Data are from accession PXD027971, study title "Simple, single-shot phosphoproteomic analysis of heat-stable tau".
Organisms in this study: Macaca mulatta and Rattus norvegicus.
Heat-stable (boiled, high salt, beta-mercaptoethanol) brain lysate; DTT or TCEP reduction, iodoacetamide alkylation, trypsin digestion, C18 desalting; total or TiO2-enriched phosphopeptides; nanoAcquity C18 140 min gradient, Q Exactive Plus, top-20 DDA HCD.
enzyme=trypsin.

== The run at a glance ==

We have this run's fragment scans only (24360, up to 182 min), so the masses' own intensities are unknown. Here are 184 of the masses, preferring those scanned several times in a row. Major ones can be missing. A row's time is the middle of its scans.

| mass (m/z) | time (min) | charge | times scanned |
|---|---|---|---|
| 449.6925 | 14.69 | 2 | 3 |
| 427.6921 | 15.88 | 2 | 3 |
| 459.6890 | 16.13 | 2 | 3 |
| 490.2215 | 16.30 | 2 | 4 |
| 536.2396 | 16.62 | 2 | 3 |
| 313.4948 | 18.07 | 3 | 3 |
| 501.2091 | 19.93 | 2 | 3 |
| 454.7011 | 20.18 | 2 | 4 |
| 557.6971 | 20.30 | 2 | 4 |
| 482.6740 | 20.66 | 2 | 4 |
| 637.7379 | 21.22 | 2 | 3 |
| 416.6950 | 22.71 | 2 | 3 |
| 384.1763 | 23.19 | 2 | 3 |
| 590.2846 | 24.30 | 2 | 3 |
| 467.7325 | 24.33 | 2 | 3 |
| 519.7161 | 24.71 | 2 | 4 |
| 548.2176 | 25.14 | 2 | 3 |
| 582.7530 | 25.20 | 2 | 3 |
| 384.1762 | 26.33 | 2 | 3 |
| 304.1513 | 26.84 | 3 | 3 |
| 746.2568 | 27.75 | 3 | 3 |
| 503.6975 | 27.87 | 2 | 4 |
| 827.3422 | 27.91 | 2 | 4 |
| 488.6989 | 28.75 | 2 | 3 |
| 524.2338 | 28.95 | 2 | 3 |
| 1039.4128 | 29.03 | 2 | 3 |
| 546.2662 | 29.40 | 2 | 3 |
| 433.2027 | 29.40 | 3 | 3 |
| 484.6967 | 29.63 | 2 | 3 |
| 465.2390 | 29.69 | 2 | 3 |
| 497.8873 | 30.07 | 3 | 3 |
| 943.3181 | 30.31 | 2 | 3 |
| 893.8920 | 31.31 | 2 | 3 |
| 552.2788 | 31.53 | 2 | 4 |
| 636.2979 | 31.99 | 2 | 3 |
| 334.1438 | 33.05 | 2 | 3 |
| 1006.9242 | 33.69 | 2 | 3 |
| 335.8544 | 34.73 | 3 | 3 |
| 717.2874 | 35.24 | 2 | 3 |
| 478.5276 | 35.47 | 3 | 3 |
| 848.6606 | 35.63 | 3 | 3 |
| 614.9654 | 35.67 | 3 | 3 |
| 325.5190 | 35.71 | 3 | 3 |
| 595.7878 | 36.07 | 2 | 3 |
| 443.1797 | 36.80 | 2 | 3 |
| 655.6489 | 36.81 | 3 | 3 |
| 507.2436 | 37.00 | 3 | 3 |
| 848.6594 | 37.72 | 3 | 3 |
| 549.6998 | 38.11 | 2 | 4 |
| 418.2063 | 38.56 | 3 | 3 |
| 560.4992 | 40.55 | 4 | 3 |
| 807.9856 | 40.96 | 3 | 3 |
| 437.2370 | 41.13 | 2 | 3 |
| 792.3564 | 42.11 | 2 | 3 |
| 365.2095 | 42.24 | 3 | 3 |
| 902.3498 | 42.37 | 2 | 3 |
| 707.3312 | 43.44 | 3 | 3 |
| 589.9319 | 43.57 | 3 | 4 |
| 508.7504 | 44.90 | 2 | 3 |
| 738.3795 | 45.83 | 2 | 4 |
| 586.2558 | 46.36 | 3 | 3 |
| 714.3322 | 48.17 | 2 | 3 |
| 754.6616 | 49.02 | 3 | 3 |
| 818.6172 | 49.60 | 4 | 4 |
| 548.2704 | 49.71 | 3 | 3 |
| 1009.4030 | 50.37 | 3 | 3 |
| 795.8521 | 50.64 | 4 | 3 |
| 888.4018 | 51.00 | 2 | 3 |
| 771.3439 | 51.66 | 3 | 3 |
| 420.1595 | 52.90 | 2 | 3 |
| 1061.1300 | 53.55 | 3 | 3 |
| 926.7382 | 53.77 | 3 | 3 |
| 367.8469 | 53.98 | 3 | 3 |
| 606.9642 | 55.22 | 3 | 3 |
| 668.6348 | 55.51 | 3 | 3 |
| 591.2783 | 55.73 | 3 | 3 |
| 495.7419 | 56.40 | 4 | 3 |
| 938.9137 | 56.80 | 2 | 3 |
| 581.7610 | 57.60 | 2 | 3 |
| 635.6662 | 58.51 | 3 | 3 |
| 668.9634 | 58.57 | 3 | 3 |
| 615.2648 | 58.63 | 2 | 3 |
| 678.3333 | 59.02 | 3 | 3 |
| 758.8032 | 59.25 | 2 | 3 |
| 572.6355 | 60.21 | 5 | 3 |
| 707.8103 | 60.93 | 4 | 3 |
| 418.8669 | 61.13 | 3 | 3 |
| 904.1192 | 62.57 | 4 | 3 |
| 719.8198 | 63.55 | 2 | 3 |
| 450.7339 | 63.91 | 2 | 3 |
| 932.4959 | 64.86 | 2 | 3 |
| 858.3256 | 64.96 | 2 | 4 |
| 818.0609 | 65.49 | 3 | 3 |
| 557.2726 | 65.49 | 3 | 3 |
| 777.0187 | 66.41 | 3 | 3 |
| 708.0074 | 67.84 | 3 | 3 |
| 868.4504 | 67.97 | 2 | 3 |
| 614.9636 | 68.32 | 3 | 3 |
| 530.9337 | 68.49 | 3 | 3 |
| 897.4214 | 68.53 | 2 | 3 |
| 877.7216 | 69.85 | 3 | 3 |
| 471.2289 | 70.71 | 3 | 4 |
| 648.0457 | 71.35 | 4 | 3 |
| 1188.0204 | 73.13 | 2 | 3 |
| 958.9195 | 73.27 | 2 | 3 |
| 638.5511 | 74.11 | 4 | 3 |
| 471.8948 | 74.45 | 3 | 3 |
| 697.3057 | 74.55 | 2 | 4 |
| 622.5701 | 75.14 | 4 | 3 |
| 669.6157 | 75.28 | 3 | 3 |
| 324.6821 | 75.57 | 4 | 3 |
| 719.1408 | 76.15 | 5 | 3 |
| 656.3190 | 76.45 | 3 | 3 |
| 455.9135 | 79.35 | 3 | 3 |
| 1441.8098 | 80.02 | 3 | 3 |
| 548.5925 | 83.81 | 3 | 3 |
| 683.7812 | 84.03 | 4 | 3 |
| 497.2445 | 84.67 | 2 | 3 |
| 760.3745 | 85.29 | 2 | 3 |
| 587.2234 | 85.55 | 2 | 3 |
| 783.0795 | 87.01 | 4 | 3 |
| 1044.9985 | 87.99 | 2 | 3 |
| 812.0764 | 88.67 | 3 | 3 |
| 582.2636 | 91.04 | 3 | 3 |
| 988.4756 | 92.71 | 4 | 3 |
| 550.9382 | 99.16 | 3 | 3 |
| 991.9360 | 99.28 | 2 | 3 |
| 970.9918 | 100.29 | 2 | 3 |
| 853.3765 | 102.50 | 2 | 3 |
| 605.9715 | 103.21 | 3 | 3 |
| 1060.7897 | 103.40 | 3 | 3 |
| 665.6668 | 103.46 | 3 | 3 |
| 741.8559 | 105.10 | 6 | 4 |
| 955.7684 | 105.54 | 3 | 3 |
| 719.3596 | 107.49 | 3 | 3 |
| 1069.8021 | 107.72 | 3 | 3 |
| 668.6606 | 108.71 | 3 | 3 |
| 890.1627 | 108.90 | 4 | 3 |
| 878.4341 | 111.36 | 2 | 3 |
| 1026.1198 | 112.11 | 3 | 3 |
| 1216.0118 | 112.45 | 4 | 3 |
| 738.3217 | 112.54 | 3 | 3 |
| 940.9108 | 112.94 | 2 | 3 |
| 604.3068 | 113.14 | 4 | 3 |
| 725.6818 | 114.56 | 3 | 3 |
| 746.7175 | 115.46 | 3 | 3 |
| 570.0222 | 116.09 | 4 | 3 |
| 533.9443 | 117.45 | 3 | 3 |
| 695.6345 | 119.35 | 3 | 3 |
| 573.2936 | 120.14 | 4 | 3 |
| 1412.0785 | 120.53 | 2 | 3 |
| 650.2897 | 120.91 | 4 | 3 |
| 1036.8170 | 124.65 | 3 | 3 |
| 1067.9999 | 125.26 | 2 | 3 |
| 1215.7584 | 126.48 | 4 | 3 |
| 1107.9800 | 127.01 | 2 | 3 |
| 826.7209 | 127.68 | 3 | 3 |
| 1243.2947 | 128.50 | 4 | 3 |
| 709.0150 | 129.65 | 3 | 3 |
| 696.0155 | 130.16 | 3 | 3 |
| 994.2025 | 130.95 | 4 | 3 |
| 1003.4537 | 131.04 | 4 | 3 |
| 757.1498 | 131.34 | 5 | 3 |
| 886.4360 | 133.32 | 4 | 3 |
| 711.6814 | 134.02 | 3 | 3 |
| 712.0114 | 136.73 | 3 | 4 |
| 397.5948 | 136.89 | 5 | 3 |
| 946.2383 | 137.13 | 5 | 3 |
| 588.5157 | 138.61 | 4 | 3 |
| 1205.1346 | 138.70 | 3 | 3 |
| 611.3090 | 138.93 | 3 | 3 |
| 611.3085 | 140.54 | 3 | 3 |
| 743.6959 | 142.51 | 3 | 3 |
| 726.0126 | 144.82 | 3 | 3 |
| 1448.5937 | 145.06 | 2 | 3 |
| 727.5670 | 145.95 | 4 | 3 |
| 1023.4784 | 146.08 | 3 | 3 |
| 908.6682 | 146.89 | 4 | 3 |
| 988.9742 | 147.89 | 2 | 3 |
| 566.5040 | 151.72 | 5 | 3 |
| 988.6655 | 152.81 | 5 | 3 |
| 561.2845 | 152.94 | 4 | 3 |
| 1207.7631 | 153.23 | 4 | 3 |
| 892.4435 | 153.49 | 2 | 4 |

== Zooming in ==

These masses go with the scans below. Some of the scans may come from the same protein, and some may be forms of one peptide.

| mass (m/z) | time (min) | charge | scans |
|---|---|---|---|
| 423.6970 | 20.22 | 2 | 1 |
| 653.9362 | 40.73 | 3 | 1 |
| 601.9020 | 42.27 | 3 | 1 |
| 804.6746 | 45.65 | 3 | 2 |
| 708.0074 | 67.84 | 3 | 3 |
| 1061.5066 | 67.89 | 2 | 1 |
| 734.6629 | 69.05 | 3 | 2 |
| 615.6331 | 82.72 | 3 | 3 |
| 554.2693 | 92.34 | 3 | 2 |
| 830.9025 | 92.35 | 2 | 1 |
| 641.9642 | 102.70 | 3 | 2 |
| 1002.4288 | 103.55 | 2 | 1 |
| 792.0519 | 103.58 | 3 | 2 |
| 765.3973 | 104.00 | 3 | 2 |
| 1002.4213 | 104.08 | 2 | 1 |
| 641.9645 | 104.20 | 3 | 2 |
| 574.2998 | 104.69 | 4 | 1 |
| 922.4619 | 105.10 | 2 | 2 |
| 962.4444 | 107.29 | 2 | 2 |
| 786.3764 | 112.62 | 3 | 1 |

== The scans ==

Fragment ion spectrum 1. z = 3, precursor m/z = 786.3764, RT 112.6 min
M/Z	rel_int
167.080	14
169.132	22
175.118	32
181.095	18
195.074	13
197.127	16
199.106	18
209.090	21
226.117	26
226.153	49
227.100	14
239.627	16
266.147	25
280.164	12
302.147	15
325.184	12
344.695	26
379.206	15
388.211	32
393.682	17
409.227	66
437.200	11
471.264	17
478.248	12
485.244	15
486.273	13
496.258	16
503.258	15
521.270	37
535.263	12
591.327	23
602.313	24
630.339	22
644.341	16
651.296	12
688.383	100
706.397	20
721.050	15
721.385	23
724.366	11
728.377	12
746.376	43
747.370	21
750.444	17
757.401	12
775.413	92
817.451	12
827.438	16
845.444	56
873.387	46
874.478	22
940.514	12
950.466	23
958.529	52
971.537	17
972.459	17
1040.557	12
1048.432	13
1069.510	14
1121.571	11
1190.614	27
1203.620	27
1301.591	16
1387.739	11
Possible sequences:
1) (-17.03)-QPPKSPQVLYS(+79.97)PVSPLS(+79.97)PHR - confident, 99%
Source protein: Bassoon presynaptic cytomatrix protein (BSN, F7G7A7)
Peaks accounted for: 169.13 is internal PV-CO, 175.12 is y1, 181.10 is a2, 197.13 is internal PV, 209.09 is b2, 226.12 is internal PQ, 226.15 is internal PK, 239.63 is y4-H3PO4++, 325.18 is internal PQV, 344.70 is y6-H3PO4++, 388.21 is y7-H3PO4++, 393.68 is y6++, 409.23 is y3, 437.20 is y7++, 478.25 is y4-H3PO4, 486.27 is y9-H3PO4++, 503.26 is b5-H2O, 521.27 is b5, 535.26 is y9++, 591.33 is y5-H3PO4, 644.34 is b12-H3PO4++, 651.30 is y11-H3PO4++, 688.38 is y6-H3PO4, 746.38 is b7, 775.41 is y7-H3PO4, 817.45 is a8, 827.44 is b8-H2O, 845.44 is b8, 873.39 is y7, 874.48 is y8-H3PO4, 940.51 is b9-H2O, 958.53 is b9, 971.54 is y9-H3PO4, 972.46 is y8, 1069.51 is y9, 1190.61 is b11-H3PO4, 1301.59 is y11-H3PO4

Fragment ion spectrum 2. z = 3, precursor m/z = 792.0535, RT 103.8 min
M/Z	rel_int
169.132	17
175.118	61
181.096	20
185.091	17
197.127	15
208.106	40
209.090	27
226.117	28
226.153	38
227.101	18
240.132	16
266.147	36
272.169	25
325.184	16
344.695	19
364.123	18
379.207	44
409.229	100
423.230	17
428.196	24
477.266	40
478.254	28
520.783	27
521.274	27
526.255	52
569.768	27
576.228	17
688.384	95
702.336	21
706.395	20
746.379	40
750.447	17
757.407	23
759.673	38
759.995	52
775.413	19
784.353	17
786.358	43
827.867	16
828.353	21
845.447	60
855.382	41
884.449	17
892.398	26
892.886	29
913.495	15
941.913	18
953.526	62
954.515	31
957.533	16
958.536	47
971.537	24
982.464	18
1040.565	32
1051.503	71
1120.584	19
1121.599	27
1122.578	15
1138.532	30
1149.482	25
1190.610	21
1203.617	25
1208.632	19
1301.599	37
Relative to scan 1, the neutral mass is about 17.03 Da heavier. The peaks in common include that scan's y1 and y3. Shifted by that mass: scan 1's b2 to 226.12.
Possible sequences:
1) QPPKSPQVLYSPVS(+79.97)PLS(+79.97)PHR - fairly confident, 90%
Source protein: Bassoon presynaptic cytomatrix protein (BSN, F7G7A7)
Peaks accounted for: 169.13 is internal PV-CO, 175.12 is y1, 185.09 is internal SP, 197.13 is internal PV, 208.11 is b2-H2O, 209.09 is b2-NH3, 226.12 is b2, 226.15 is internal PK, 325.18 is internal PQV, 344.70 is y6-H3PO4++, 364.12 is internal PVS(+79.97), 409.23 is y3, 423.23 is b8-NH3++, 428.20 is y7-H3PO4++, 478.25 is y4-H3PO4, 521.27 is b5-NH3, 526.26 is y9-H3PO4++, 569.77 is y10-H3PO4++, 576.23 is y4, 688.38 is y6-H3PO4, 746.38 is b7-NH3, 786.36 is y6, 845.45 is b8-NH3, 855.38 is y7-H3PO4, 957.53 is b9-H2O, 958.54 is b9-NH3, 1051.50 is y9-H3PO4, 1121.60 is b10-NH3, 1138.53 is y10-H3PO4, 1149.48 is y9, 1208.63 is b11-NH3, 1301.60 is y11-H3PO4

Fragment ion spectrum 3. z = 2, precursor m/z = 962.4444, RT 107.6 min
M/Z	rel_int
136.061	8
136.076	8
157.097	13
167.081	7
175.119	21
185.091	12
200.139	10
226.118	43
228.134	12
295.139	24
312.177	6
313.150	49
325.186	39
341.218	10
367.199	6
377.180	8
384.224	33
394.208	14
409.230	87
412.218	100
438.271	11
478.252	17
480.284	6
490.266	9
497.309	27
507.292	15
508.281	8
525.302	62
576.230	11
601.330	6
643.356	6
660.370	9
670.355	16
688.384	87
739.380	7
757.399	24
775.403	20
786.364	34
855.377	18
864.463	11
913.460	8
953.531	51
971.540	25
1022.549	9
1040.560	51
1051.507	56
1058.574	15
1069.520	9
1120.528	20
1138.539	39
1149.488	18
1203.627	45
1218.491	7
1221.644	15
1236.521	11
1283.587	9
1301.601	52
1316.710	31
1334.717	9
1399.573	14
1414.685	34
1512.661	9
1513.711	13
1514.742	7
Relative to scan 2, the neutral mass is about 450.26 Da lighter. Recurring here: that scan's y1, y3, y4, y6 and y9.
Possible sequences:
1) SPQVLYSPVS(+79.97)PLS(+79.97)PHR - confident, 99%
Source protein: Bassoon presynaptic cytomatrix protein (BSN, F7G7A7)
Peaks accounted for: 136.08 is imm. Y, 157.10 is a2, 167.08 is b2-H2O, 175.12 is y1, 185.09 is b2, 200.14 is internal QV-CO, 226.12 is internal PQ, 228.13 is internal QV, 295.14 is b3-H2O, 312.18 is y2, 313.15 is b3, 325.19 is internal PQV, 341.22 is internal QVL, 384.22 is a4, 394.21 is b4-H2O, 409.23 is y3, 412.22 is b4, 438.27 is internal PQVL, 478.25 is y4-H3PO4, 497.31 is a5, 507.29 is b5-H2O, 508.28 is b5-NH3, 525.30 is b5, 576.23 is y4, 601.33 is internal PQVLY, 670.36 is b6-H2O, 688.38 is y6-H3PO4, 775.40 is b7, 786.36 is y6, 913.46 is precursor-H3PO4++, 1051.51 is y9-H3PO4, 1149.49 is y9, 1236.52 is y10, 1301.60 is y11-H3PO4, 1399.57 is y11, 1414.69 is y12-H3PO4, 1512.66 is y12

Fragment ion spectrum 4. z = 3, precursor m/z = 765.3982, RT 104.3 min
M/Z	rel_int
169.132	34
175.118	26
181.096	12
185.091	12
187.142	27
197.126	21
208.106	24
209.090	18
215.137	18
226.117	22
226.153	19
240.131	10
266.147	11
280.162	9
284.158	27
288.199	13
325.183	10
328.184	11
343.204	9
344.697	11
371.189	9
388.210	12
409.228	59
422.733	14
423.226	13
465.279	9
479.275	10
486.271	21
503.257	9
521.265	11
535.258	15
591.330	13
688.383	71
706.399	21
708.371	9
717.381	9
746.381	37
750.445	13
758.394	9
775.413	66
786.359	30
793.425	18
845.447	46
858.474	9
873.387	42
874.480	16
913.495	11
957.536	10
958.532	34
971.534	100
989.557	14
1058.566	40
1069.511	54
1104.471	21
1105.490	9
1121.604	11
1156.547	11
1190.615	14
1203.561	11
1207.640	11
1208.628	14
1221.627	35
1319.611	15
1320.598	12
Compared with scan 2, the neutral mass is about 79.97 Da lighter. The peaks in common include scan 2's b2, y1, y3 and y6. Shifted by that mass: scan 2's y9 to 1069.51.
Possible sequences:
1) QPPKSPQVLYSPVSPLS(+79.97)PHR - confident, 99%
Source protein: Bassoon presynaptic cytomatrix protein (BSN, F7G7A7)
Peaks accounted for: 169.13 is internal PV-CO, 175.12 is y1, 185.09 is internal SP, 197.13 is internal PV, 208.11 is b2-H2O, 209.09 is b2-NH3, 226.12 is b2, 226.15 is internal PK, 266.15 is internal SPV-H2O, 284.16 is internal SPV, 325.18 is internal PQV, 344.70 is y6-H3PO4++, 371.19 is internal SPVS, 388.21 is y7-H3PO4++, 409.23 is y3, 422.73 is b8-H2O++, 423.23 is b8-NH3++, 479.28 is b9-H2O++, 486.27 is y9-H3PO4++, 521.27 is b5-NH3, 535.26 is y9++, 591.33 is y5-H3PO4, 688.38 is y6-H3PO4, 746.38 is b7-NH3, 775.41 is y7-H3PO4, 786.36 is y6, 845.45 is b8-NH3, 873.39 is y7, 874.48 is y8-H3PO4, 957.54 is b9-H2O, 958.53 is b9-NH3, 971.53 is y9-H3PO4, 1058.57 is y10-H3PO4, 1069.51 is y9, 1156.55 is y10, 1207.64 is b11-H2O, 1208.63 is b11-NH3, 1221.63 is y11-H3PO4, 1319.61 is y11

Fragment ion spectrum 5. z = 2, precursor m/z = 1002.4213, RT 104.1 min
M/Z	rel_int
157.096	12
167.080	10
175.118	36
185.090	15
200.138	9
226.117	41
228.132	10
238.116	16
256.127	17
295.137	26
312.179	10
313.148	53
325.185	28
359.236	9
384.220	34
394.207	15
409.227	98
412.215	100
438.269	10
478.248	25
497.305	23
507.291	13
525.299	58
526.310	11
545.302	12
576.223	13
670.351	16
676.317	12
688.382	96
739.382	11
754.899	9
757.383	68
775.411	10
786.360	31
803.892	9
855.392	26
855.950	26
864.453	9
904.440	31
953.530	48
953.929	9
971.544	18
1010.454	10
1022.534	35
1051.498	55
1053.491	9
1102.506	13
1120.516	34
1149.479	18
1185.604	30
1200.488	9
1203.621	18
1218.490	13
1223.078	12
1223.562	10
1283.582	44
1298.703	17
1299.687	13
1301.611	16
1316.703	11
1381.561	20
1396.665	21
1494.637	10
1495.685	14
Compared with scan 3, this peptide measures about 79.95 Da heavier. Shared peaks include scan 3's b4, b5, y1, y2, y3, y4, y6 and y9.
Possible sequences:
1) SPQVLYS(+79.97)PVS(+79.97)PLS(+79.97)PHR - confident, 99%
Source protein: Bassoon presynaptic cytomatrix protein (BSN, F7G7A7)
Peaks accounted for: 157.10 is a2, 167.08 is b2-H2O, 175.12 is y1, 185.09 is b2, 200.14 is internal QV-CO, 226.12 is internal PQ, 228.13 is internal QV, 295.14 is b3-H2O, 312.18 is y2, 313.15 is b3, 325.19 is internal PQV, 384.22 is a4, 394.21 is b4-H2O, 409.23 is y3, 412.22 is b4, 438.27 is internal PQVL, 478.25 is y4-H3PO4, 497.31 is a5, 507.29 is b5-H2O, 525.30 is b5, 576.22 is y4, 670.35 is b6-H2O, 688.38 is y6-H3PO4, 757.38 is b7-H3PO4, 786.36 is y6, 1149.48 is y9, 1381.56 is y11-H3PO4, 1494.64 is y12-H3PO4

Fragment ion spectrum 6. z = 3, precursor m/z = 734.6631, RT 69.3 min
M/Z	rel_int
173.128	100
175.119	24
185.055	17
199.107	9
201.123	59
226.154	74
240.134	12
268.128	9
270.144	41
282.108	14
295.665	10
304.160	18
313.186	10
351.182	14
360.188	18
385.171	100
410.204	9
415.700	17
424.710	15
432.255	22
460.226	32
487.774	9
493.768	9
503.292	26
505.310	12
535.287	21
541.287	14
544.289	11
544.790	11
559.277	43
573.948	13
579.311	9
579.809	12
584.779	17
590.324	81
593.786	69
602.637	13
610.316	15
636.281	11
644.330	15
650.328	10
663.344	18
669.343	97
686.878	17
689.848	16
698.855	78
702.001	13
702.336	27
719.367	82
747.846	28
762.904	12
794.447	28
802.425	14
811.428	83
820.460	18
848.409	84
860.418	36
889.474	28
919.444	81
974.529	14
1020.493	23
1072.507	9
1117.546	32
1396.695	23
Possible sequences:
1) SLS(+79.97)DPKPLS(+79.97)PTAEESAKER - fairly confident, 85%
2) S(+79.97)LSDPKPLS(+79.97)PTAEESAKER - doubtful, 10%
Too few site-determining ions to place the modification firmly.
Source protein: Bassoon presynaptic cytomatrix protein (BSN, F7G7A7)
Peaks accounted for under the best match: 173.13 is a2, 175.12 is y1, 199.11 is internal PT, 201.12 is b2, 226.15 is internal PK, 270.14 is b3-H3PO4, 295.67 is y5++, 304.16 is y2, 351.18 is y6-H2O++, 360.19 is y6++, 385.17 is b4-H3PO4, 415.70 is y7-H2O++, 424.71 is y7++, 432.26 is y3, 460.23 is y8++, 503.29 is y4, 559.28 is y10++, 590.32 is y5, 593.79 is y11-H3PO4++, 610.32 is b6-H3PO4, 650.33 is y12-H3PO4++, 698.86 is y13-H3PO4++, 702.00 is precursor-H3PO4+++, 702.34 is y6-NH3, 719.37 is y6, 747.85 is y13++, 762.90 is y14-H3PO4++, 811.43 is y15-H3PO4++, 820.46 is b8-H3PO4, 848.41 is y7, 860.42 is y15++, 919.44 is y8, 1020.49 is y9, 1117.55 is y10, 1396.70 is y13-H3PO4

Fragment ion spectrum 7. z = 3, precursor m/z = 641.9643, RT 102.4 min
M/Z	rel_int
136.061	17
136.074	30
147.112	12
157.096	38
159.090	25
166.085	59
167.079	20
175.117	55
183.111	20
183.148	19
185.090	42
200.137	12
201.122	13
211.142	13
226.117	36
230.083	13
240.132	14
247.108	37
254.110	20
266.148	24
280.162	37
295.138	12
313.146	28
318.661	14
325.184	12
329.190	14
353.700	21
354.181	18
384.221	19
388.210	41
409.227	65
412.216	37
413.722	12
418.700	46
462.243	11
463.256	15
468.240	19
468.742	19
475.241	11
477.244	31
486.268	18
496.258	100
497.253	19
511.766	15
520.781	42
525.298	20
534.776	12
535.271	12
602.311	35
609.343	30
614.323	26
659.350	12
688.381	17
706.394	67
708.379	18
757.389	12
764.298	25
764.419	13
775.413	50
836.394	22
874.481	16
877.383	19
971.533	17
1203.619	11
The same neutral mass as scan 3, at another charge, but 5 min earlier. A modification may sit on another residue here, which would move the fragments between the two sites. Recurring here: that scan's b2, b3, b4, b5, y1 and y3.
Possible sequences:
1) SPQVLYS(+79.97)PVS(+79.97)PLSPHR - fairly confident, 95%
Source protein: Bassoon presynaptic cytomatrix protein (BSN, F7G7A7)
Peaks accounted for: 136.07 is imm. Y, 157.10 is a2, 167.08 is b2-H2O, 175.12 is y1, 183.11 is internal LS-H2O, 183.15 is internal PL-CO, 185.09 is b2, 201.12 is internal LS, 211.14 is internal PL, 226.12 is internal PQ, 295.14 is b3-H2O, 313.15 is b3, 325.18 is internal PQV, 353.70 is y6++, 384.22 is a4, 388.21 is y7-H3PO4++, 409.23 is y3, 412.22 is b4, 486.27 is y9-H3PO4++, 496.26 is y4, 525.30 is b5, 609.34 is y5, 688.38 is y6-H2O, 706.39 is y6, 775.41 is y7-H3PO4, 874.48 is y8-H3PO4, 971.53 is y9-H3PO4

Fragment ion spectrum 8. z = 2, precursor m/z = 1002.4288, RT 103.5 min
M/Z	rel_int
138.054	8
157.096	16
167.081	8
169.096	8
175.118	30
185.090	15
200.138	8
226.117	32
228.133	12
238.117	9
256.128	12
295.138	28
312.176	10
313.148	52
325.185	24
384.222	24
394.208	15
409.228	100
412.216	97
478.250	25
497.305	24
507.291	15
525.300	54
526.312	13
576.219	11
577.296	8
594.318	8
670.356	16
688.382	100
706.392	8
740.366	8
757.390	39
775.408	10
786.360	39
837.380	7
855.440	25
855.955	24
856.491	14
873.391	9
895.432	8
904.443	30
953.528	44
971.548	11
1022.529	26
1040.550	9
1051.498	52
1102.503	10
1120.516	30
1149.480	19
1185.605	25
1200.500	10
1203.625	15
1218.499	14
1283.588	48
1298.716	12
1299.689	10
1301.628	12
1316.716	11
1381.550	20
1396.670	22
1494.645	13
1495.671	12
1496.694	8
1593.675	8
Same precursor as scan 5. The peaks in common include scan 5's b4, b5, y1, y2, y3, y4, y6 and y9.
Possible sequences:
1) SPQVLYS(+79.97)PVS(+79.97)PLS(+79.97)PHR - fairly confident, 95%
Source protein: Bassoon presynaptic cytomatrix protein (BSN, F7G7A7)
Peaks accounted for: 157.10 is a2, 167.08 is b2-H2O, 175.12 is y1, 185.09 is b2, 200.14 is internal QV-CO, 226.12 is internal PQ, 228.13 is internal QV, 295.14 is b3-H2O, 312.18 is y2, 313.15 is b3, 325.19 is internal PQV, 384.22 is a4, 394.21 is b4-H2O, 409.23 is y3, 412.22 is b4, 478.25 is y4-H3PO4, 497.31 is a5, 507.29 is b5-H2O, 525.30 is b5, 576.22 is y4, 670.36 is b6-H2O, 688.38 is y6-H3PO4, 757.39 is b7-H3PO4, 786.36 is y6, 1149.48 is y9, 1381.55 is y11-H3PO4, 1494.65 is y12-H3PO4

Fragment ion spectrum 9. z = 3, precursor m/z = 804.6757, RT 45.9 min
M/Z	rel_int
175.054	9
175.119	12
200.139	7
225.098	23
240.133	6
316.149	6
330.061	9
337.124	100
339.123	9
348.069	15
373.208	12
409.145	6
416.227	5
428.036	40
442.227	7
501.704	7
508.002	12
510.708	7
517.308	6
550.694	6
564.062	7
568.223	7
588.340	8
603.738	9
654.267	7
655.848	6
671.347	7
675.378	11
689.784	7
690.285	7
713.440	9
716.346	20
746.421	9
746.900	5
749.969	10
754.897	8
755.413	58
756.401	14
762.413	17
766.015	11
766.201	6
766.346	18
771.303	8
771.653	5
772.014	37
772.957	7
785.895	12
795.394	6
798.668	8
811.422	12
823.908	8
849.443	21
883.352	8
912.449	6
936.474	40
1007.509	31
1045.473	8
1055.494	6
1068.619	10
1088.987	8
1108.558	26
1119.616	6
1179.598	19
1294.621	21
Possible sequences:
1) HSDS(+79.97)GSDSKHDATASSSSAAATVR - leaning, 70%
2) HSDSGS(+79.97)DSKHDATASSSSAAATVR - doubtful, 25%
Too few site-determining ions to place the modification firmly.
Source protein: Bassoon presynaptic cytomatrix protein (BSN, F7G7A7)
Peaks accounted for under the best match: 175.12 is y1, 225.10 is b2, 409.15 is b4-H3PO4, 510.71 is b10-H3PO4++, 517.31 is y5, 550.69 is b10-H2O++, 568.22 is b11-H3PO4++, 588.34 is y6, 603.74 is b12-H3PO4++, 654.27 is b13-H3PO4++, 675.38 is y7, 689.78 is b14-H3PO4++, 690.29 is b14-H3PO4++ 13C, 716.35 is y15++, 762.41 is y8, 766.20 is b7, 772.01 is precursor-H3PO4+++, 798.67 is precursor-H2O+++, 823.91 is y17++, 849.44 is y9, 883.35 is b9-H3PO4, 936.47 is y10, 1007.51 is y11, 1045.47 is y22-H3PO4++, 1088.99 is y23-H3PO4++, 1108.56 is y12, 1179.60 is y13, 1294.62 is y14

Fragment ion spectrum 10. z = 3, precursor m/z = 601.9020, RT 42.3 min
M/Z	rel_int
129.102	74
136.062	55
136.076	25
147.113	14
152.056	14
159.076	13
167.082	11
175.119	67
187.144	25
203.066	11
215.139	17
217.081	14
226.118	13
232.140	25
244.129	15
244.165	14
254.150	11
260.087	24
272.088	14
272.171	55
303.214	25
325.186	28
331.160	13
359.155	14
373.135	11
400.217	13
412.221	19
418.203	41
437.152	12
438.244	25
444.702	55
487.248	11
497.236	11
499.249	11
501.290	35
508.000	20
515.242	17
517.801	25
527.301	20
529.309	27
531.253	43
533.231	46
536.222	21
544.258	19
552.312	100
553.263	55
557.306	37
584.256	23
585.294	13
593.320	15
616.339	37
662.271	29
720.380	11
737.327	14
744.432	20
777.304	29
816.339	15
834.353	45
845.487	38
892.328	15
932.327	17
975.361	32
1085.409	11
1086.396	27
Possible sequences:
1) ITDSSVQT(+79.97)DDEDGEGR - leaning, 70%
2) ITDSS(+79.97)VQTDDEDGEGR - doubtful, 20%
3) ITDS(+79.97)SVQTDDEDGEGR - doubtful, 10%
Too few site-determining ions to place the modification firmly.
Source protein: Bassoon presynaptic cytomatrix protein (BSN, F7G7A7)
Peaks accounted for under the best match: 175.12 is y1, 187.14 is a2, 215.14 is b2, 232.14 is y2, 418.20 is y4, 533.23 is y5, 662.27 is y6, 777.30 is y7, 892.33 is y8, 975.36 is y9-H3PO4

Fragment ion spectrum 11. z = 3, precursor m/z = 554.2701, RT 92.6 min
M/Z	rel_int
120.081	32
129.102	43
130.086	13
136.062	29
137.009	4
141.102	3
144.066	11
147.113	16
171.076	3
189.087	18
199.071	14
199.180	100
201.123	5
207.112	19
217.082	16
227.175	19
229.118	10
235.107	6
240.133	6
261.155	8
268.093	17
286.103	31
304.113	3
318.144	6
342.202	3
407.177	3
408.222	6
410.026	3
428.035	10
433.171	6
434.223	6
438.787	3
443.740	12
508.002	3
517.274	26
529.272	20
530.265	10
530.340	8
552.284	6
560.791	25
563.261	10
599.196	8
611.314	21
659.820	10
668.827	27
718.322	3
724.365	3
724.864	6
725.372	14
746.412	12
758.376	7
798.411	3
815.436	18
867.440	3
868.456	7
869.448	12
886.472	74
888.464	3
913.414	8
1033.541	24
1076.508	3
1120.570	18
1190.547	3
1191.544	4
Possible sequences:
1) LLDTSFAS(+79.97)SERLNK - confident, 98%
Source protein: Bassoon presynaptic cytomatrix protein (BSN, F7G7A7)
Peaks accounted for: 120.08 is imm. F, 129.10 is y1-H2O, 130.09 is y1-NH3, 147.11 is y1, 171.08 is internal TS-H2O, 189.09 is internal TS, 199.07 is internal DT-H2O, 199.18 is a2, 201.12 is internal LD-CO, 207.11 is internal SF-CO, 217.08 is internal DT, 227.18 is b2, 229.12 is internal LD, 235.11 is internal SF, 261.16 is y2, 286.10 is internal DTS-H2O, 304.11 is internal DTS, 342.20 is b3, 408.22 is y7-H3PO4++, 443.74 is y8-H3PO4++, 517.27 is y9-H3PO4++, 530.34 is y4, 560.79 is y10-H3PO4++, 611.31 is y11-H3PO4++, 668.83 is y12-H3PO4++, 725.37 is y13-H3PO4++, 746.41 is y6, 815.44 is y7-H3PO4, 886.47 is y8-H3PO4, 913.41 is y7, 1033.54 is y9-H3PO4, 1120.57 is y10-H3PO4

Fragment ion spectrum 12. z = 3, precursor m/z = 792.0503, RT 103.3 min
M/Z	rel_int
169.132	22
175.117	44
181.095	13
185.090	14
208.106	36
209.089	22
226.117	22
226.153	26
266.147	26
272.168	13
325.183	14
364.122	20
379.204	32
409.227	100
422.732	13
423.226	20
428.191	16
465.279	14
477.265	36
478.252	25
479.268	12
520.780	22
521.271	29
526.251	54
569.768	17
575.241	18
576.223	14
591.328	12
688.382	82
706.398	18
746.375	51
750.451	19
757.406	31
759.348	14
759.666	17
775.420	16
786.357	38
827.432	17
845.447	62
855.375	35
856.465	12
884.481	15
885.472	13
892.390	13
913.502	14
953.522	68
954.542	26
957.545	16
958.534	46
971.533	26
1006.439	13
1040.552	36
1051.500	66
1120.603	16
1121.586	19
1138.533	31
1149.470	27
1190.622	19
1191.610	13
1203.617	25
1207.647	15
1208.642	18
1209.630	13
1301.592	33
The same precursor as scan 2. Shared peaks include that scan's b2, y1, y3, y4, y6 and y9.
Possible sequences:
1) QPPKSPQVLYSPVS(+79.97)PLS(+79.97)PHR - confident, 99%
Source protein: Bassoon presynaptic cytomatrix protein (BSN, F7G7A7)
Peaks accounted for: 175.12 is y1, 185.09 is internal SP, 208.11 is b2-H2O, 209.09 is b2-NH3, 226.12 is b2, 226.15 is internal PK, 325.18 is internal PQV, 364.12 is internal PVS(+79.97), 409.23 is y3, 422.73 is b8-H2O++, 423.23 is b8-NH3++, 428.19 is y7-H3PO4++, 478.25 is y4-H3PO4, 521.27 is b5-NH3, 526.25 is y9-H3PO4++, 569.77 is y10-H3PO4++, 575.24 is y9++, 576.22 is y4, 591.33 is y5-H3PO4, 688.38 is y6-H3PO4, 746.38 is b7-NH3, 786.36 is y6, 845.45 is b8-NH3, 855.38 is y7-H3PO4, 957.55 is b9-H2O, 958.53 is b9-NH3, 1051.50 is y9-H3PO4, 1120.60 is b10-H2O, 1121.59 is b10-NH3, 1138.53 is y10-H3PO4, 1149.47 is y9, 1301.59 is y11-H3PO4

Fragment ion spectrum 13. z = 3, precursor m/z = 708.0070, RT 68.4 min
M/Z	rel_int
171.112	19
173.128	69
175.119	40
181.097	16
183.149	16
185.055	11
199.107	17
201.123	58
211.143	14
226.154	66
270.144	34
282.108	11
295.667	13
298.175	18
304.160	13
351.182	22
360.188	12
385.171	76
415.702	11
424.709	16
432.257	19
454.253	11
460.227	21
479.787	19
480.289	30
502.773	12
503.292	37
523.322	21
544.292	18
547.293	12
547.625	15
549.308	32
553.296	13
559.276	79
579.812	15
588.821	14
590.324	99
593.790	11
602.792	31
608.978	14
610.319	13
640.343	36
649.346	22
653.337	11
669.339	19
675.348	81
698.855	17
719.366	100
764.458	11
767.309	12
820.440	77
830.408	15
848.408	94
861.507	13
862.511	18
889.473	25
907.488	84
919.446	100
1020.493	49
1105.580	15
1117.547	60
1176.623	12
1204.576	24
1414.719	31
Relative to scan 6, this peptide measures about 79.97 Da lighter. Shared peaks include scan 6's y6++, y7, y7++, y8, y8++, y9, y10 and y10++. Moved by the same mass, divided by the ion's charge: scan 6's y15++ to 820.44.
Possible sequences:
1) SLS(+79.97)DPKPLSPTAEESAKER - fairly confident, 85%
2) S(+79.97)LSDPKPLSPTAEESAKER - doubtful, 15%
Too few site-determining ions to place the modification firmly.
Source protein: Bassoon presynaptic cytomatrix protein (BSN, F7G7A7)
Peaks accounted for under the best match: 171.11 is internal PT-CO, 173.13 is a2, 175.12 is y1, 181.10 is internal PT-H2O, 183.15 is internal PL-CO, 199.11 is internal PT, 201.12 is b2, 211.14 is internal PL, 226.15 is internal PK, 270.14 is b3-H3PO4, 295.67 is y5++, 298.18 is internal PLS, 304.16 is y2, 351.18 is y6-H2O++, 360.19 is y6++, 385.17 is b4-H3PO4, 415.70 is y7-H2O++, 424.71 is y7++, 432.26 is y3, 460.23 is y8++, 502.77 is b10-H3PO4++, 503.29 is y4, 523.32 is internal PKPLS, 553.30 is b11-H3PO4++, 559.28 is y10++, 588.82 is b12-H3PO4++, 590.32 is y5, 593.79 is y11-H2O++, 602.79 is y11++, 610.32 is b6-H3PO4, 653.34 is b13-H3PO4++, 675.35 is precursor-H3PO4+++, 698.86 is y13-H2O++, 719.37 is y6, 820.44 is y15++, 848.41 is y7, 907.49 is b9-H3PO4, 919.45 is y8, 1020.49 is y9, 1105.58 is b11-H3PO4, 1117.55 is y10, 1176.62 is b12-H3PO4, 1204.58 is y11, 1414.72 is y13

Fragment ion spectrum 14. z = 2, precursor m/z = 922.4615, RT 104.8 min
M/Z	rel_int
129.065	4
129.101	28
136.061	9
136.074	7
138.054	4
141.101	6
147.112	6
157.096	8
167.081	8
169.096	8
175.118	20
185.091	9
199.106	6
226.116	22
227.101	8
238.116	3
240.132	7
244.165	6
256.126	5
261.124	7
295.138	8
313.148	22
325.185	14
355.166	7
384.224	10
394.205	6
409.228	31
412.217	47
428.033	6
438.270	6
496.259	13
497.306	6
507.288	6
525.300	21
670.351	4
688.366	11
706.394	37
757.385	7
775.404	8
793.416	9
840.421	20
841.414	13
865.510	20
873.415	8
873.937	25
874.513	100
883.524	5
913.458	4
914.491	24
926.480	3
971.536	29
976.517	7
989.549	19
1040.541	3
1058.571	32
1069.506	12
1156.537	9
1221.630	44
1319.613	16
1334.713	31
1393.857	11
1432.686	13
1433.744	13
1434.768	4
Against scan 7, this peptide measures about 79.96 Da lighter. The peaks in common include scan 7's b2, b3, b4, b5, y1, y3, y4 and y6.
Possible sequences:
1) SPQVLYSPVS(+79.97)PLSPHR - leaning, 80%
2) SPQVLYS(+79.97)PVSPLSPHR - doubtful, 15%
Too few site-determining ions to place the modification firmly.
Source protein: Bassoon presynaptic cytomatrix protein (BSN, F7G7A7)
Peaks accounted for under the best match: 136.07 is imm. Y, 157.10 is a2, 167.08 is b2-H2O, 175.12 is y1, 185.09 is b2, 226.12 is internal PQ, 295.14 is b3-H2O, 313.15 is b3, 325.19 is internal PQV, 384.22 is a4, 394.21 is b4-H2O, 409.23 is y3, 412.22 is b4, 438.27 is internal PQVL, 496.26 is y4, 497.31 is a5, 507.29 is b5-H2O, 525.30 is b5, 670.35 is b6-H2O, 688.37 is b6, 706.39 is y6, 757.39 is b7-H2O, 775.40 is b7, 913.46 is precursor-H2O++, 971.54 is y9-H3PO4, 1040.54 is b10-H3PO4, 1058.57 is y10-H3PO4, 1069.51 is y9, 1156.54 is y10, 1221.63 is y11-H3PO4, 1319.61 is y11, 1334.71 is y12-H3PO4, 1432.69 is y12, 1434.77 is b14-H3PO4

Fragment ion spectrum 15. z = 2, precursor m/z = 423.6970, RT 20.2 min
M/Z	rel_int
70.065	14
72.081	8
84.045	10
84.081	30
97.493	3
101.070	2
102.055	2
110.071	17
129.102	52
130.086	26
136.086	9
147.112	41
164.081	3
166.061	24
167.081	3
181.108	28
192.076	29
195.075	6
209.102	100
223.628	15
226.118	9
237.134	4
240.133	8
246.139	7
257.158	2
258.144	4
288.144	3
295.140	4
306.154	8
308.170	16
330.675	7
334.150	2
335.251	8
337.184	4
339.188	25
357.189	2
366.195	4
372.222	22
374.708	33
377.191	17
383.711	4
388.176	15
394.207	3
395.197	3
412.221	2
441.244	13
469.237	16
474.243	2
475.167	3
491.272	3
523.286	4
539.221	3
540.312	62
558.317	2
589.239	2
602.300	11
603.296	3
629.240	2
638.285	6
Possible sequences:
1) AHVS(+79.97)PQK - confident, 99%
Source protein: Bassoon presynaptic cytomatrix protein (BSN, F7G7A7)
Peaks accounted for: 70.07 is imm. P, 72.08 is imm. V, 84.05 is imm. Q-NH3, 84.08 is imm. K-NH3, 101.07 is imm. Q, 110.07 is imm. H, 129.10 is y1-H2O, 130.09 is y1-NH3, 147.11 is y1, 181.11 is a2, 209.10 is b2, 226.12 is internal PQ, 237.13 is internal HV, 257.16 is y2-H2O, 258.14 is y2-NH3, 308.17 is b3, 339.19 is y6-H3PO4++, 372.22 is y3, 374.71 is precursor-H3PO4++, 377.19 is b4-H3PO4, 388.18 is y6++, 441.24 is y4-H3PO4, 474.24 is b5-H3PO4, 475.17 is b4, 539.22 is y4, 540.31 is y5-H3PO4, 602.30 is b6-H3PO4, 638.29 is y5

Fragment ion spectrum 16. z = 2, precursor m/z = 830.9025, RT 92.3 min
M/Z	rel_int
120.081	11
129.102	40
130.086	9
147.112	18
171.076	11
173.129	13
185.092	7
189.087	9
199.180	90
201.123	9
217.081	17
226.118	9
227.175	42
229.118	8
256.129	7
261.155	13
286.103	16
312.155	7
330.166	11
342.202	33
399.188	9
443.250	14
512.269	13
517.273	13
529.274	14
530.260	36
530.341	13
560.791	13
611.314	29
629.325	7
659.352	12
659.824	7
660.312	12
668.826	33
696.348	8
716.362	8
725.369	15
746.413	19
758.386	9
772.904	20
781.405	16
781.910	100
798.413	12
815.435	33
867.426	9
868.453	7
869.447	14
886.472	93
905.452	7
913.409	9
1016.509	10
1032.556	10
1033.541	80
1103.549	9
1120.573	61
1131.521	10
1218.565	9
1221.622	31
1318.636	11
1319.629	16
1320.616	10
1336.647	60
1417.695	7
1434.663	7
The same neutral mass as scan 11, in a different charge state and at about the same time. Recurring here: scan 11's b2, b3, y1, y2, y4, y6 and y7.
Possible sequences:
1) LLDTSFAS(+79.97)SERLNK - confident, 98%
Source protein: Bassoon presynaptic cytomatrix protein (BSN, F7G7A7)
Peaks accounted for: 120.08 is imm. F, 129.10 is y1-H2O, 130.09 is y1-NH3, 147.11 is y1, 171.08 is internal TS-H2O, 189.09 is internal TS, 199.18 is a2, 201.12 is internal LD-CO, 217.08 is internal DT, 227.18 is b2, 229.12 is internal LD, 261.16 is y2, 312.16 is internal LDT-H2O, 330.17 is internal LDT, 342.20 is b3, 443.25 is b4, 512.27 is b5-H2O, 517.27 is y9-H3PO4++, 530.34 is y4, 560.79 is y10-H3PO4++, 611.31 is y11-H3PO4++, 668.83 is y12-H3PO4++, 725.37 is y13-H3PO4++, 746.41 is y6, 781.91 is precursor-H3PO4++, 815.44 is y7-H3PO4, 886.47 is y8-H3PO4, 913.41 is y7, 1033.54 is y9-H3PO4, 1120.57 is y10-H3PO4, 1131.52 is y9, 1221.62 is y11-H3PO4, 1336.65 is y12-H3PO4

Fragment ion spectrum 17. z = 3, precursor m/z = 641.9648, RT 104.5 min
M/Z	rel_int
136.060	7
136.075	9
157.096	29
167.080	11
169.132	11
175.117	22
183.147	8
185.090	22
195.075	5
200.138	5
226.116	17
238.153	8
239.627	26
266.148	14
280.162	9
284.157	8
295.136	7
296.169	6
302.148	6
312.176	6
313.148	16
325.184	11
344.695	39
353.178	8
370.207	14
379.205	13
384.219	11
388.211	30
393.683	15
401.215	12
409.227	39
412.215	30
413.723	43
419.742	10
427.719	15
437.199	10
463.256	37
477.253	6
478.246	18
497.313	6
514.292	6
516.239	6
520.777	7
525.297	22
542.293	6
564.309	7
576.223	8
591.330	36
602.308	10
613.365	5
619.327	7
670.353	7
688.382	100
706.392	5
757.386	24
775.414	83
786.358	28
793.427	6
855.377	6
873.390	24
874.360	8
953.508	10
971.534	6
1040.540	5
The same precursor as scan 7, but 2 min later. A modification may sit on another residue here, which would move the fragments between the two sites. Shared peaks include scan 7's b2, b3, b4, b5, y1 and y3.
Possible sequences:
1) SPQVLYS(+79.97)PVSPLS(+79.97)PHR - confident, 99%
Source protein: Bassoon presynaptic cytomatrix protein (BSN, F7G7A7)
Peaks accounted for: 136.08 is imm. Y, 157.10 is a2, 167.08 is b2-H2O, 175.12 is y1, 185.09 is b2, 226.12 is internal PQ, 239.63 is y4-H3PO4++, 266.15 is internal PVS-H2O, 284.16 is internal PVS, 295.14 is b3-H2O, 296.17 is y5-H3PO4++, 312.18 is y2, 313.15 is b3, 325.18 is internal PQV, 344.70 is y6-H3PO4++, 384.22 is a4, 388.21 is y7-H3PO4++, 393.68 is y6++, 409.23 is y3, 412.22 is b4, 437.20 is y7++, 478.25 is y4-H3PO4, 525.30 is b5, 576.22 is y4, 591.33 is y5-H3PO4, 670.35 is b6-H2O, 688.38 is y6-H3PO4, 757.39 is b7-H3PO4, 775.41 is y7-H3PO4, 786.36 is y6, 855.38 is y7-H2O, 873.39 is y7, 953.51 is b9-H3PO4, 971.53 is y9-H3PO4, 1040.54 is b10-H3PO4

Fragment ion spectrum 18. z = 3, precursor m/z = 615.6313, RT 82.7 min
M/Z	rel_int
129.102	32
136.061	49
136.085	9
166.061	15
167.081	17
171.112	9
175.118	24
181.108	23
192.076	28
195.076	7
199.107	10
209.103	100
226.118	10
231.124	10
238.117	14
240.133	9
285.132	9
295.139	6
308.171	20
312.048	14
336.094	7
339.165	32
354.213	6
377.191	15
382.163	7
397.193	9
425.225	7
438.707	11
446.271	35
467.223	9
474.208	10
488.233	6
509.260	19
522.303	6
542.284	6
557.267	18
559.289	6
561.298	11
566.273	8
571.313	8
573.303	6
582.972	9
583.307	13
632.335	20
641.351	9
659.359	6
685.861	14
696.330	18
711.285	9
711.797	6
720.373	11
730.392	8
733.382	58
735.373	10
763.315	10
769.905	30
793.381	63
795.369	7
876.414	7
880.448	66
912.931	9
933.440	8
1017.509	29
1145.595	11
Relative to scan 15, the neutral mass is about 998.49 Da heavier. Shared peaks include that scan's b2 and b3. Shifted by that mass: scan 15's y1 to 1145.60 (y10 here).
Possible sequences:
1) AHVS(+79.97)PQKHFTADSALR - confident, 99%
Source protein: Bassoon presynaptic cytomatrix protein (BSN, F7G7A7)
Peaks accounted for: 175.12 is y1, 181.11 is a2, 209.10 is b2, 226.12 is internal PQ, 285.13 is internal HF, 308.17 is b3, 354.21 is internal PQK, 377.19 is b4-H3PO4, 446.27 is y4, 509.26 is y9++, 561.30 is y5, 573.30 is y10++, 582.97 is precursor-H3PO4+++, 583.31 is precursor-H3PO4+++ 13C, 632.34 is y6, 685.86 is y12++, 720.37 is y13-H3PO4++, 730.39 is b7-H3PO4, 733.38 is y7, 769.91 is y14-H3PO4++, 880.45 is y8, 1017.51 is y9, 1145.60 is y10

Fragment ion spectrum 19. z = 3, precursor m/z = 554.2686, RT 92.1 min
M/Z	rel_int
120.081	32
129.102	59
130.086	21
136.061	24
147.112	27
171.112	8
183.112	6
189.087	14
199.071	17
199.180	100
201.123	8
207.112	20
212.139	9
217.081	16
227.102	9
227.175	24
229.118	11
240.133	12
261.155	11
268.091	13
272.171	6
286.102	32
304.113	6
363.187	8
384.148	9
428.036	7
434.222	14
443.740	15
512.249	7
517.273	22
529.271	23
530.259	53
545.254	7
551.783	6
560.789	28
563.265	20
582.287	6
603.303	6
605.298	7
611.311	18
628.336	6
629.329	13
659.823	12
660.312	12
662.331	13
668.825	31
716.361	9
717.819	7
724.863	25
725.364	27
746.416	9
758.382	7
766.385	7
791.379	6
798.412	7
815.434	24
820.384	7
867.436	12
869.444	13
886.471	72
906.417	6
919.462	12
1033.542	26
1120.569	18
The same precursor as scan 11. Recurring here: that scan's b2, y1, y2 and y6.
Possible sequences:
1) LLDTSFAS(+79.97)SERLNK - fairly confident, 95%
Source protein: Bassoon presynaptic cytomatrix protein (BSN, F7G7A7)
Peaks accounted for: 120.08 is imm. F, 129.10 is y1-H2O, 130.09 is y1-NH3, 147.11 is y1, 189.09 is internal TS, 199.07 is internal DT-H2O, 199.18 is a2, 201.12 is internal LD-CO, 217.08 is internal DT, 227.18 is b2, 229.12 is internal LD, 261.16 is y2, 286.10 is internal DTS-H2O, 304.11 is internal DTS, 443.74 is y8-H3PO4++, 517.27 is y9-H3PO4++, 560.79 is y10-H3PO4++, 611.31 is y11-H3PO4++, 660.31 is y11++, 668.83 is y12-H3PO4++, 717.82 is y12++, 725.36 is y13-H3PO4++, 746.42 is y6, 815.43 is y7-H3PO4, 886.47 is y8-H3PO4, 1033.54 is y9-H3PO4, 1120.57 is y10-H3PO4

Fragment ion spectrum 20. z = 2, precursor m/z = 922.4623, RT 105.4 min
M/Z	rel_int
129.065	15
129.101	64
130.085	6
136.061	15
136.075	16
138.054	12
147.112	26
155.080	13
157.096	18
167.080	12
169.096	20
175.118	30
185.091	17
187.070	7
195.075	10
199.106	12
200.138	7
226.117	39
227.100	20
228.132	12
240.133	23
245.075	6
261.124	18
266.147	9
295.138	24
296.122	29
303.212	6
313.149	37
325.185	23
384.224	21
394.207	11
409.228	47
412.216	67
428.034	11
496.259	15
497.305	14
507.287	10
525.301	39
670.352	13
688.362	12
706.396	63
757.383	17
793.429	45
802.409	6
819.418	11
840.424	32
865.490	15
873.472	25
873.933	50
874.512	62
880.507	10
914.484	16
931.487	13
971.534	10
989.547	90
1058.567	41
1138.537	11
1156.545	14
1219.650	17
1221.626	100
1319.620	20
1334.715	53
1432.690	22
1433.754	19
Against scan 7, this peptide measures about 79.96 Da lighter. Recurring here: that scan's b2, b3, b4, b5, y1, y3, y4 and y6.
Possible sequences:
1) SPQVLYS(+79.97)PVSPLSPHR - confident, 99%
Source protein: Bassoon presynaptic cytomatrix protein (BSN, F7G7A7)
Peaks accounted for: 136.08 is imm. Y, 157.10 is a2, 167.08 is b2-H2O, 175.12 is y1, 185.09 is b2, 200.14 is internal QV-CO, 226.12 is internal PQ, 228.13 is internal QV, 295.14 is b3-H2O, 296.12 is b3-NH3, 313.15 is b3, 325.19 is internal PQV, 384.22 is a4, 394.21 is b4-H2O, 409.23 is y3, 412.22 is b4, 496.26 is y4, 497.31 is a5, 507.29 is b5-H2O, 525.30 is b5, 670.35 is b6-H2O, 688.36 is b6, 706.40 is y6, 757.38 is b7-H3PO4, 793.43 is y7, 873.47 is precursor-H3PO4++, 971.53 is y9-H2O, 989.55 is y9, 1058.57 is y10-H3PO4, 1138.54 is y10-H2O, 1156.55 is y10, 1221.63 is y11-H3PO4, 1334.72 is y12-H3PO4, 1432.69 is y12

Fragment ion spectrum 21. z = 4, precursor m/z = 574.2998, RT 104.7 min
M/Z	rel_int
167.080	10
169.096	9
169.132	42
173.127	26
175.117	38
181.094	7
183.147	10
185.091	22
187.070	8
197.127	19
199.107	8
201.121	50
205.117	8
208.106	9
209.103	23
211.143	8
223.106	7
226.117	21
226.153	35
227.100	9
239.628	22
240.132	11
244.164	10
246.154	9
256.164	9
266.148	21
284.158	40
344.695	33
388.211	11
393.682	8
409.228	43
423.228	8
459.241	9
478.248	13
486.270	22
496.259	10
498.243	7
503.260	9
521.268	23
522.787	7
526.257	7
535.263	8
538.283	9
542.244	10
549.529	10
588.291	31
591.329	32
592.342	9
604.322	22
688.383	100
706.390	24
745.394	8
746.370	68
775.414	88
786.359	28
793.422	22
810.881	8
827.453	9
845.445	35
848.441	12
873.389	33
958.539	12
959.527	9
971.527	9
Same neutral mass as scan 4, in a different charge state and at about the same time. Recurring here: that scan's b2, y1, y3, y6, y7 and y9++.
Possible sequences:
1) QPPKSPQVLYSPVSPLS(+79.97)PHR - fairly confident, 90%
Source protein: Bassoon presynaptic cytomatrix protein (BSN, F7G7A7)
Peaks accounted for: 167.08 is internal SP-H2O, 169.13 is internal PV-CO, 175.12 is y1, 183.15 is internal PL-CO, 185.09 is internal SP, 197.13 is internal PV, 205.12 is y3++, 208.11 is b2-H2O, 211.14 is internal PL, 226.12 is b2, 226.15 is internal PK, 239.63 is y4-H3PO4++, 266.15 is internal SPV-H2O, 284.16 is internal SPV, 344.70 is y6-H3PO4++, 388.21 is y7-H3PO4++, 393.68 is y6++, 409.23 is y3, 423.23 is b8-NH3++, 478.25 is y4-H3PO4, 486.27 is y9-H3PO4++, 521.27 is b5-NH3, 526.26 is y9-H2O++, 535.26 is y9++, 591.33 is y5-H3PO4, 604.32 is b11-H2O++, 688.38 is y6-H3PO4, 745.39 is b7-H2O, 746.37 is b7-NH3, 775.41 is y7-H3PO4, 786.36 is y6, 845.45 is b8-NH3, 873.39 is y7, 971.53 is y9-H3PO4

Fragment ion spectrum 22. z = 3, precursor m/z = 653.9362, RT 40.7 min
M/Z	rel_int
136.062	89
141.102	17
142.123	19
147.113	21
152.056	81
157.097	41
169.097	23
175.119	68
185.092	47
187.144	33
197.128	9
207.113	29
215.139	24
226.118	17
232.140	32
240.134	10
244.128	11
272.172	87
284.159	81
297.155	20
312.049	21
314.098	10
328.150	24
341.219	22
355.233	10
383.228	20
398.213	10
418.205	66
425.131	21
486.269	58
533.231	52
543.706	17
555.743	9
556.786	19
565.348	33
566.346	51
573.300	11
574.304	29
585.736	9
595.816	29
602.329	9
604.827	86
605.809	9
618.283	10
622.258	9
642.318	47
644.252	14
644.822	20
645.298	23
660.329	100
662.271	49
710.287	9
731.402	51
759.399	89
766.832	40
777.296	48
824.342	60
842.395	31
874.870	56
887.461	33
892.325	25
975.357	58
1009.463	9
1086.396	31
Possible sequences:
1) RITDSSVQT(+79.97)DDEDGEGR - confident, 99%
Source protein: Bassoon presynaptic cytomatrix protein (BSN, F7G7A7)
Peaks accounted for: 175.12 is y1, 232.14 is y2, 418.21 is y4, 486.27 is b4, 533.23 is y5, 573.30 is b5, 642.32 is b6-H2O, 660.33 is b6, 662.27 is y6, 731.40 is a7, 759.40 is b7, 777.30 is y7, 887.46 is b8, 892.33 is y8, 975.36 is y9-H3PO4

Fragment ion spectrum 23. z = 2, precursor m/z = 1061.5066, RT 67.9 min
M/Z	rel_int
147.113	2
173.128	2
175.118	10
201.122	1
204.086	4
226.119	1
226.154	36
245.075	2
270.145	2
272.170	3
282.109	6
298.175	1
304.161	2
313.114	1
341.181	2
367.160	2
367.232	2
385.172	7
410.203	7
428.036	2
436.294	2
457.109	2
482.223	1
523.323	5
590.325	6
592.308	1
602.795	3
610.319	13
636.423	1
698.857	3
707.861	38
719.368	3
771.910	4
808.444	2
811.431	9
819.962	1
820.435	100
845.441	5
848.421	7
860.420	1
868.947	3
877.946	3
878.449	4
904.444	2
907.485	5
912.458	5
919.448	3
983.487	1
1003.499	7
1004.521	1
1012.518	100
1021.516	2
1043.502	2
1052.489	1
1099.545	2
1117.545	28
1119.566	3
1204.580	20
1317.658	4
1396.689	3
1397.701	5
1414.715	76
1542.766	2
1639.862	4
The same neutral mass as scan 13, at another charge and at about the same time. The peaks in common include that scan's y5, y6, y8, y10, y11, y11++, y13 and y15++.
Possible sequences:
1) SLS(+79.97)DPKPLSPTAEESAKER - confident, 98%
Source protein: Bassoon presynaptic cytomatrix protein (BSN, F7G7A7)
Peaks accounted for: 173.13 is a2, 175.12 is y1, 201.12 is b2, 226.15 is internal PK, 270.15 is b3-H3PO4, 298.18 is internal PLS, 304.16 is y2, 341.18 is internal DPK, 385.17 is b4-H3PO4, 436.29 is internal PKPL, 482.22 is b5-H3PO4, 523.32 is internal PKPLS, 590.33 is y5, 602.80 is y11++, 610.32 is b6-H3PO4, 698.86 is y13-H2O++, 707.86 is y13++, 719.37 is y6, 771.91 is y14++, 811.43 is y15-H2O++, 820.44 is y15++, 868.95 is y16-H2O++, 877.95 is y16++, 878.45 is y16++ 13C, 907.49 is b9-H3PO4, 912.46 is y17-H3PO4++, 919.45 is y8, 1012.52 is precursor-H3PO4++, 1099.55 is y10-H2O, 1117.55 is y10, 1204.58 is y11, 1317.66 is y12, 1397.70 is y13-NH3, 1414.72 is y13, 1639.86 is y15

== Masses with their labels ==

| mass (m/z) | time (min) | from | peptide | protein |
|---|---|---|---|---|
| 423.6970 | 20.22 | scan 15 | AHVS(+79.97)PQK | BSN |
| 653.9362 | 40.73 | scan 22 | RITDSSVQT(+79.97)DDEDGEGR | BSN |
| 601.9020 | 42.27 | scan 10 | ITDSSVQT(+79.97)DDEDGEGR (site uncertain) | BSN |
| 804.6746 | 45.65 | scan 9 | HSDS(+79.97)GSDSKHDATASSSSAAATVR (site uncertain) | BSN |
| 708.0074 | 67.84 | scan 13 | SLS(+79.97)DPKPLSPTAEESAKER (site uncertain) | BSN |
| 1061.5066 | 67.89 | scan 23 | SLS(+79.97)DPKPLSPTAEESAKER | BSN |
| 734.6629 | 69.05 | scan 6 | SLS(+79.97)DPKPLS(+79.97)PTAEESAKER (site uncertain) | BSN |
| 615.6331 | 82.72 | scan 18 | AHVS(+79.97)PQKHFTADSALR | BSN |
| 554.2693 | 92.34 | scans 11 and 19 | LLDTSFAS(+79.97)SERLNK | BSN |
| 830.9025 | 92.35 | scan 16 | LLDTSFAS(+79.97)SERLNK | BSN |
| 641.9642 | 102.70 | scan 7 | SPQVLYS(+79.97)PVS(+79.97)PLSPHR | BSN |
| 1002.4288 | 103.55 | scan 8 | SPQVLYS(+79.97)PVS(+79.97)PLS(+79.97)PHR | BSN |
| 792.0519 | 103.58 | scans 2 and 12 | QPPKSPQVLYSPVS(+79.97)PLS(+79.97)PHR | BSN |
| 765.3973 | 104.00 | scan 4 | QPPKSPQVLYSPVSPLS(+79.97)PHR | BSN |
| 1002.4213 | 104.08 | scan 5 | SPQVLYS(+79.97)PVS(+79.97)PLS(+79.97)PHR | BSN |
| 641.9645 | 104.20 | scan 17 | SPQVLYS(+79.97)PVSPLS(+79.97)PHR | BSN |
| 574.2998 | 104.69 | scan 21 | QPPKSPQVLYSPVSPLS(+79.97)PHR | BSN |
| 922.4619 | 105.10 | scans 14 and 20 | SPQVLYS(+79.97)PVSPLSPHR | BSN |
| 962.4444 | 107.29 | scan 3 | SPQVLYSPVS(+79.97)PLS(+79.97)PHR | BSN |
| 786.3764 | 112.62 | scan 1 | (-17.03)-QPPKSPQVLYS(+79.97)PVSPLS(+79.97)PHR | BSN |

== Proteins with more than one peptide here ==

- Scans 1, 2, 3, 4, 5, 6, 7, 8, 9, 10, 11, 12, 13, 14, 15, 16, 17, 18, 19, 20, 21, 22 and 23: 9 peptides of Bassoon presynaptic cytomatrix protein (BSN, F7G7A7). These scans cover residues 2361-2377, 2418-2441, 2568-2617 and 2631-2649 of its 3722 residues.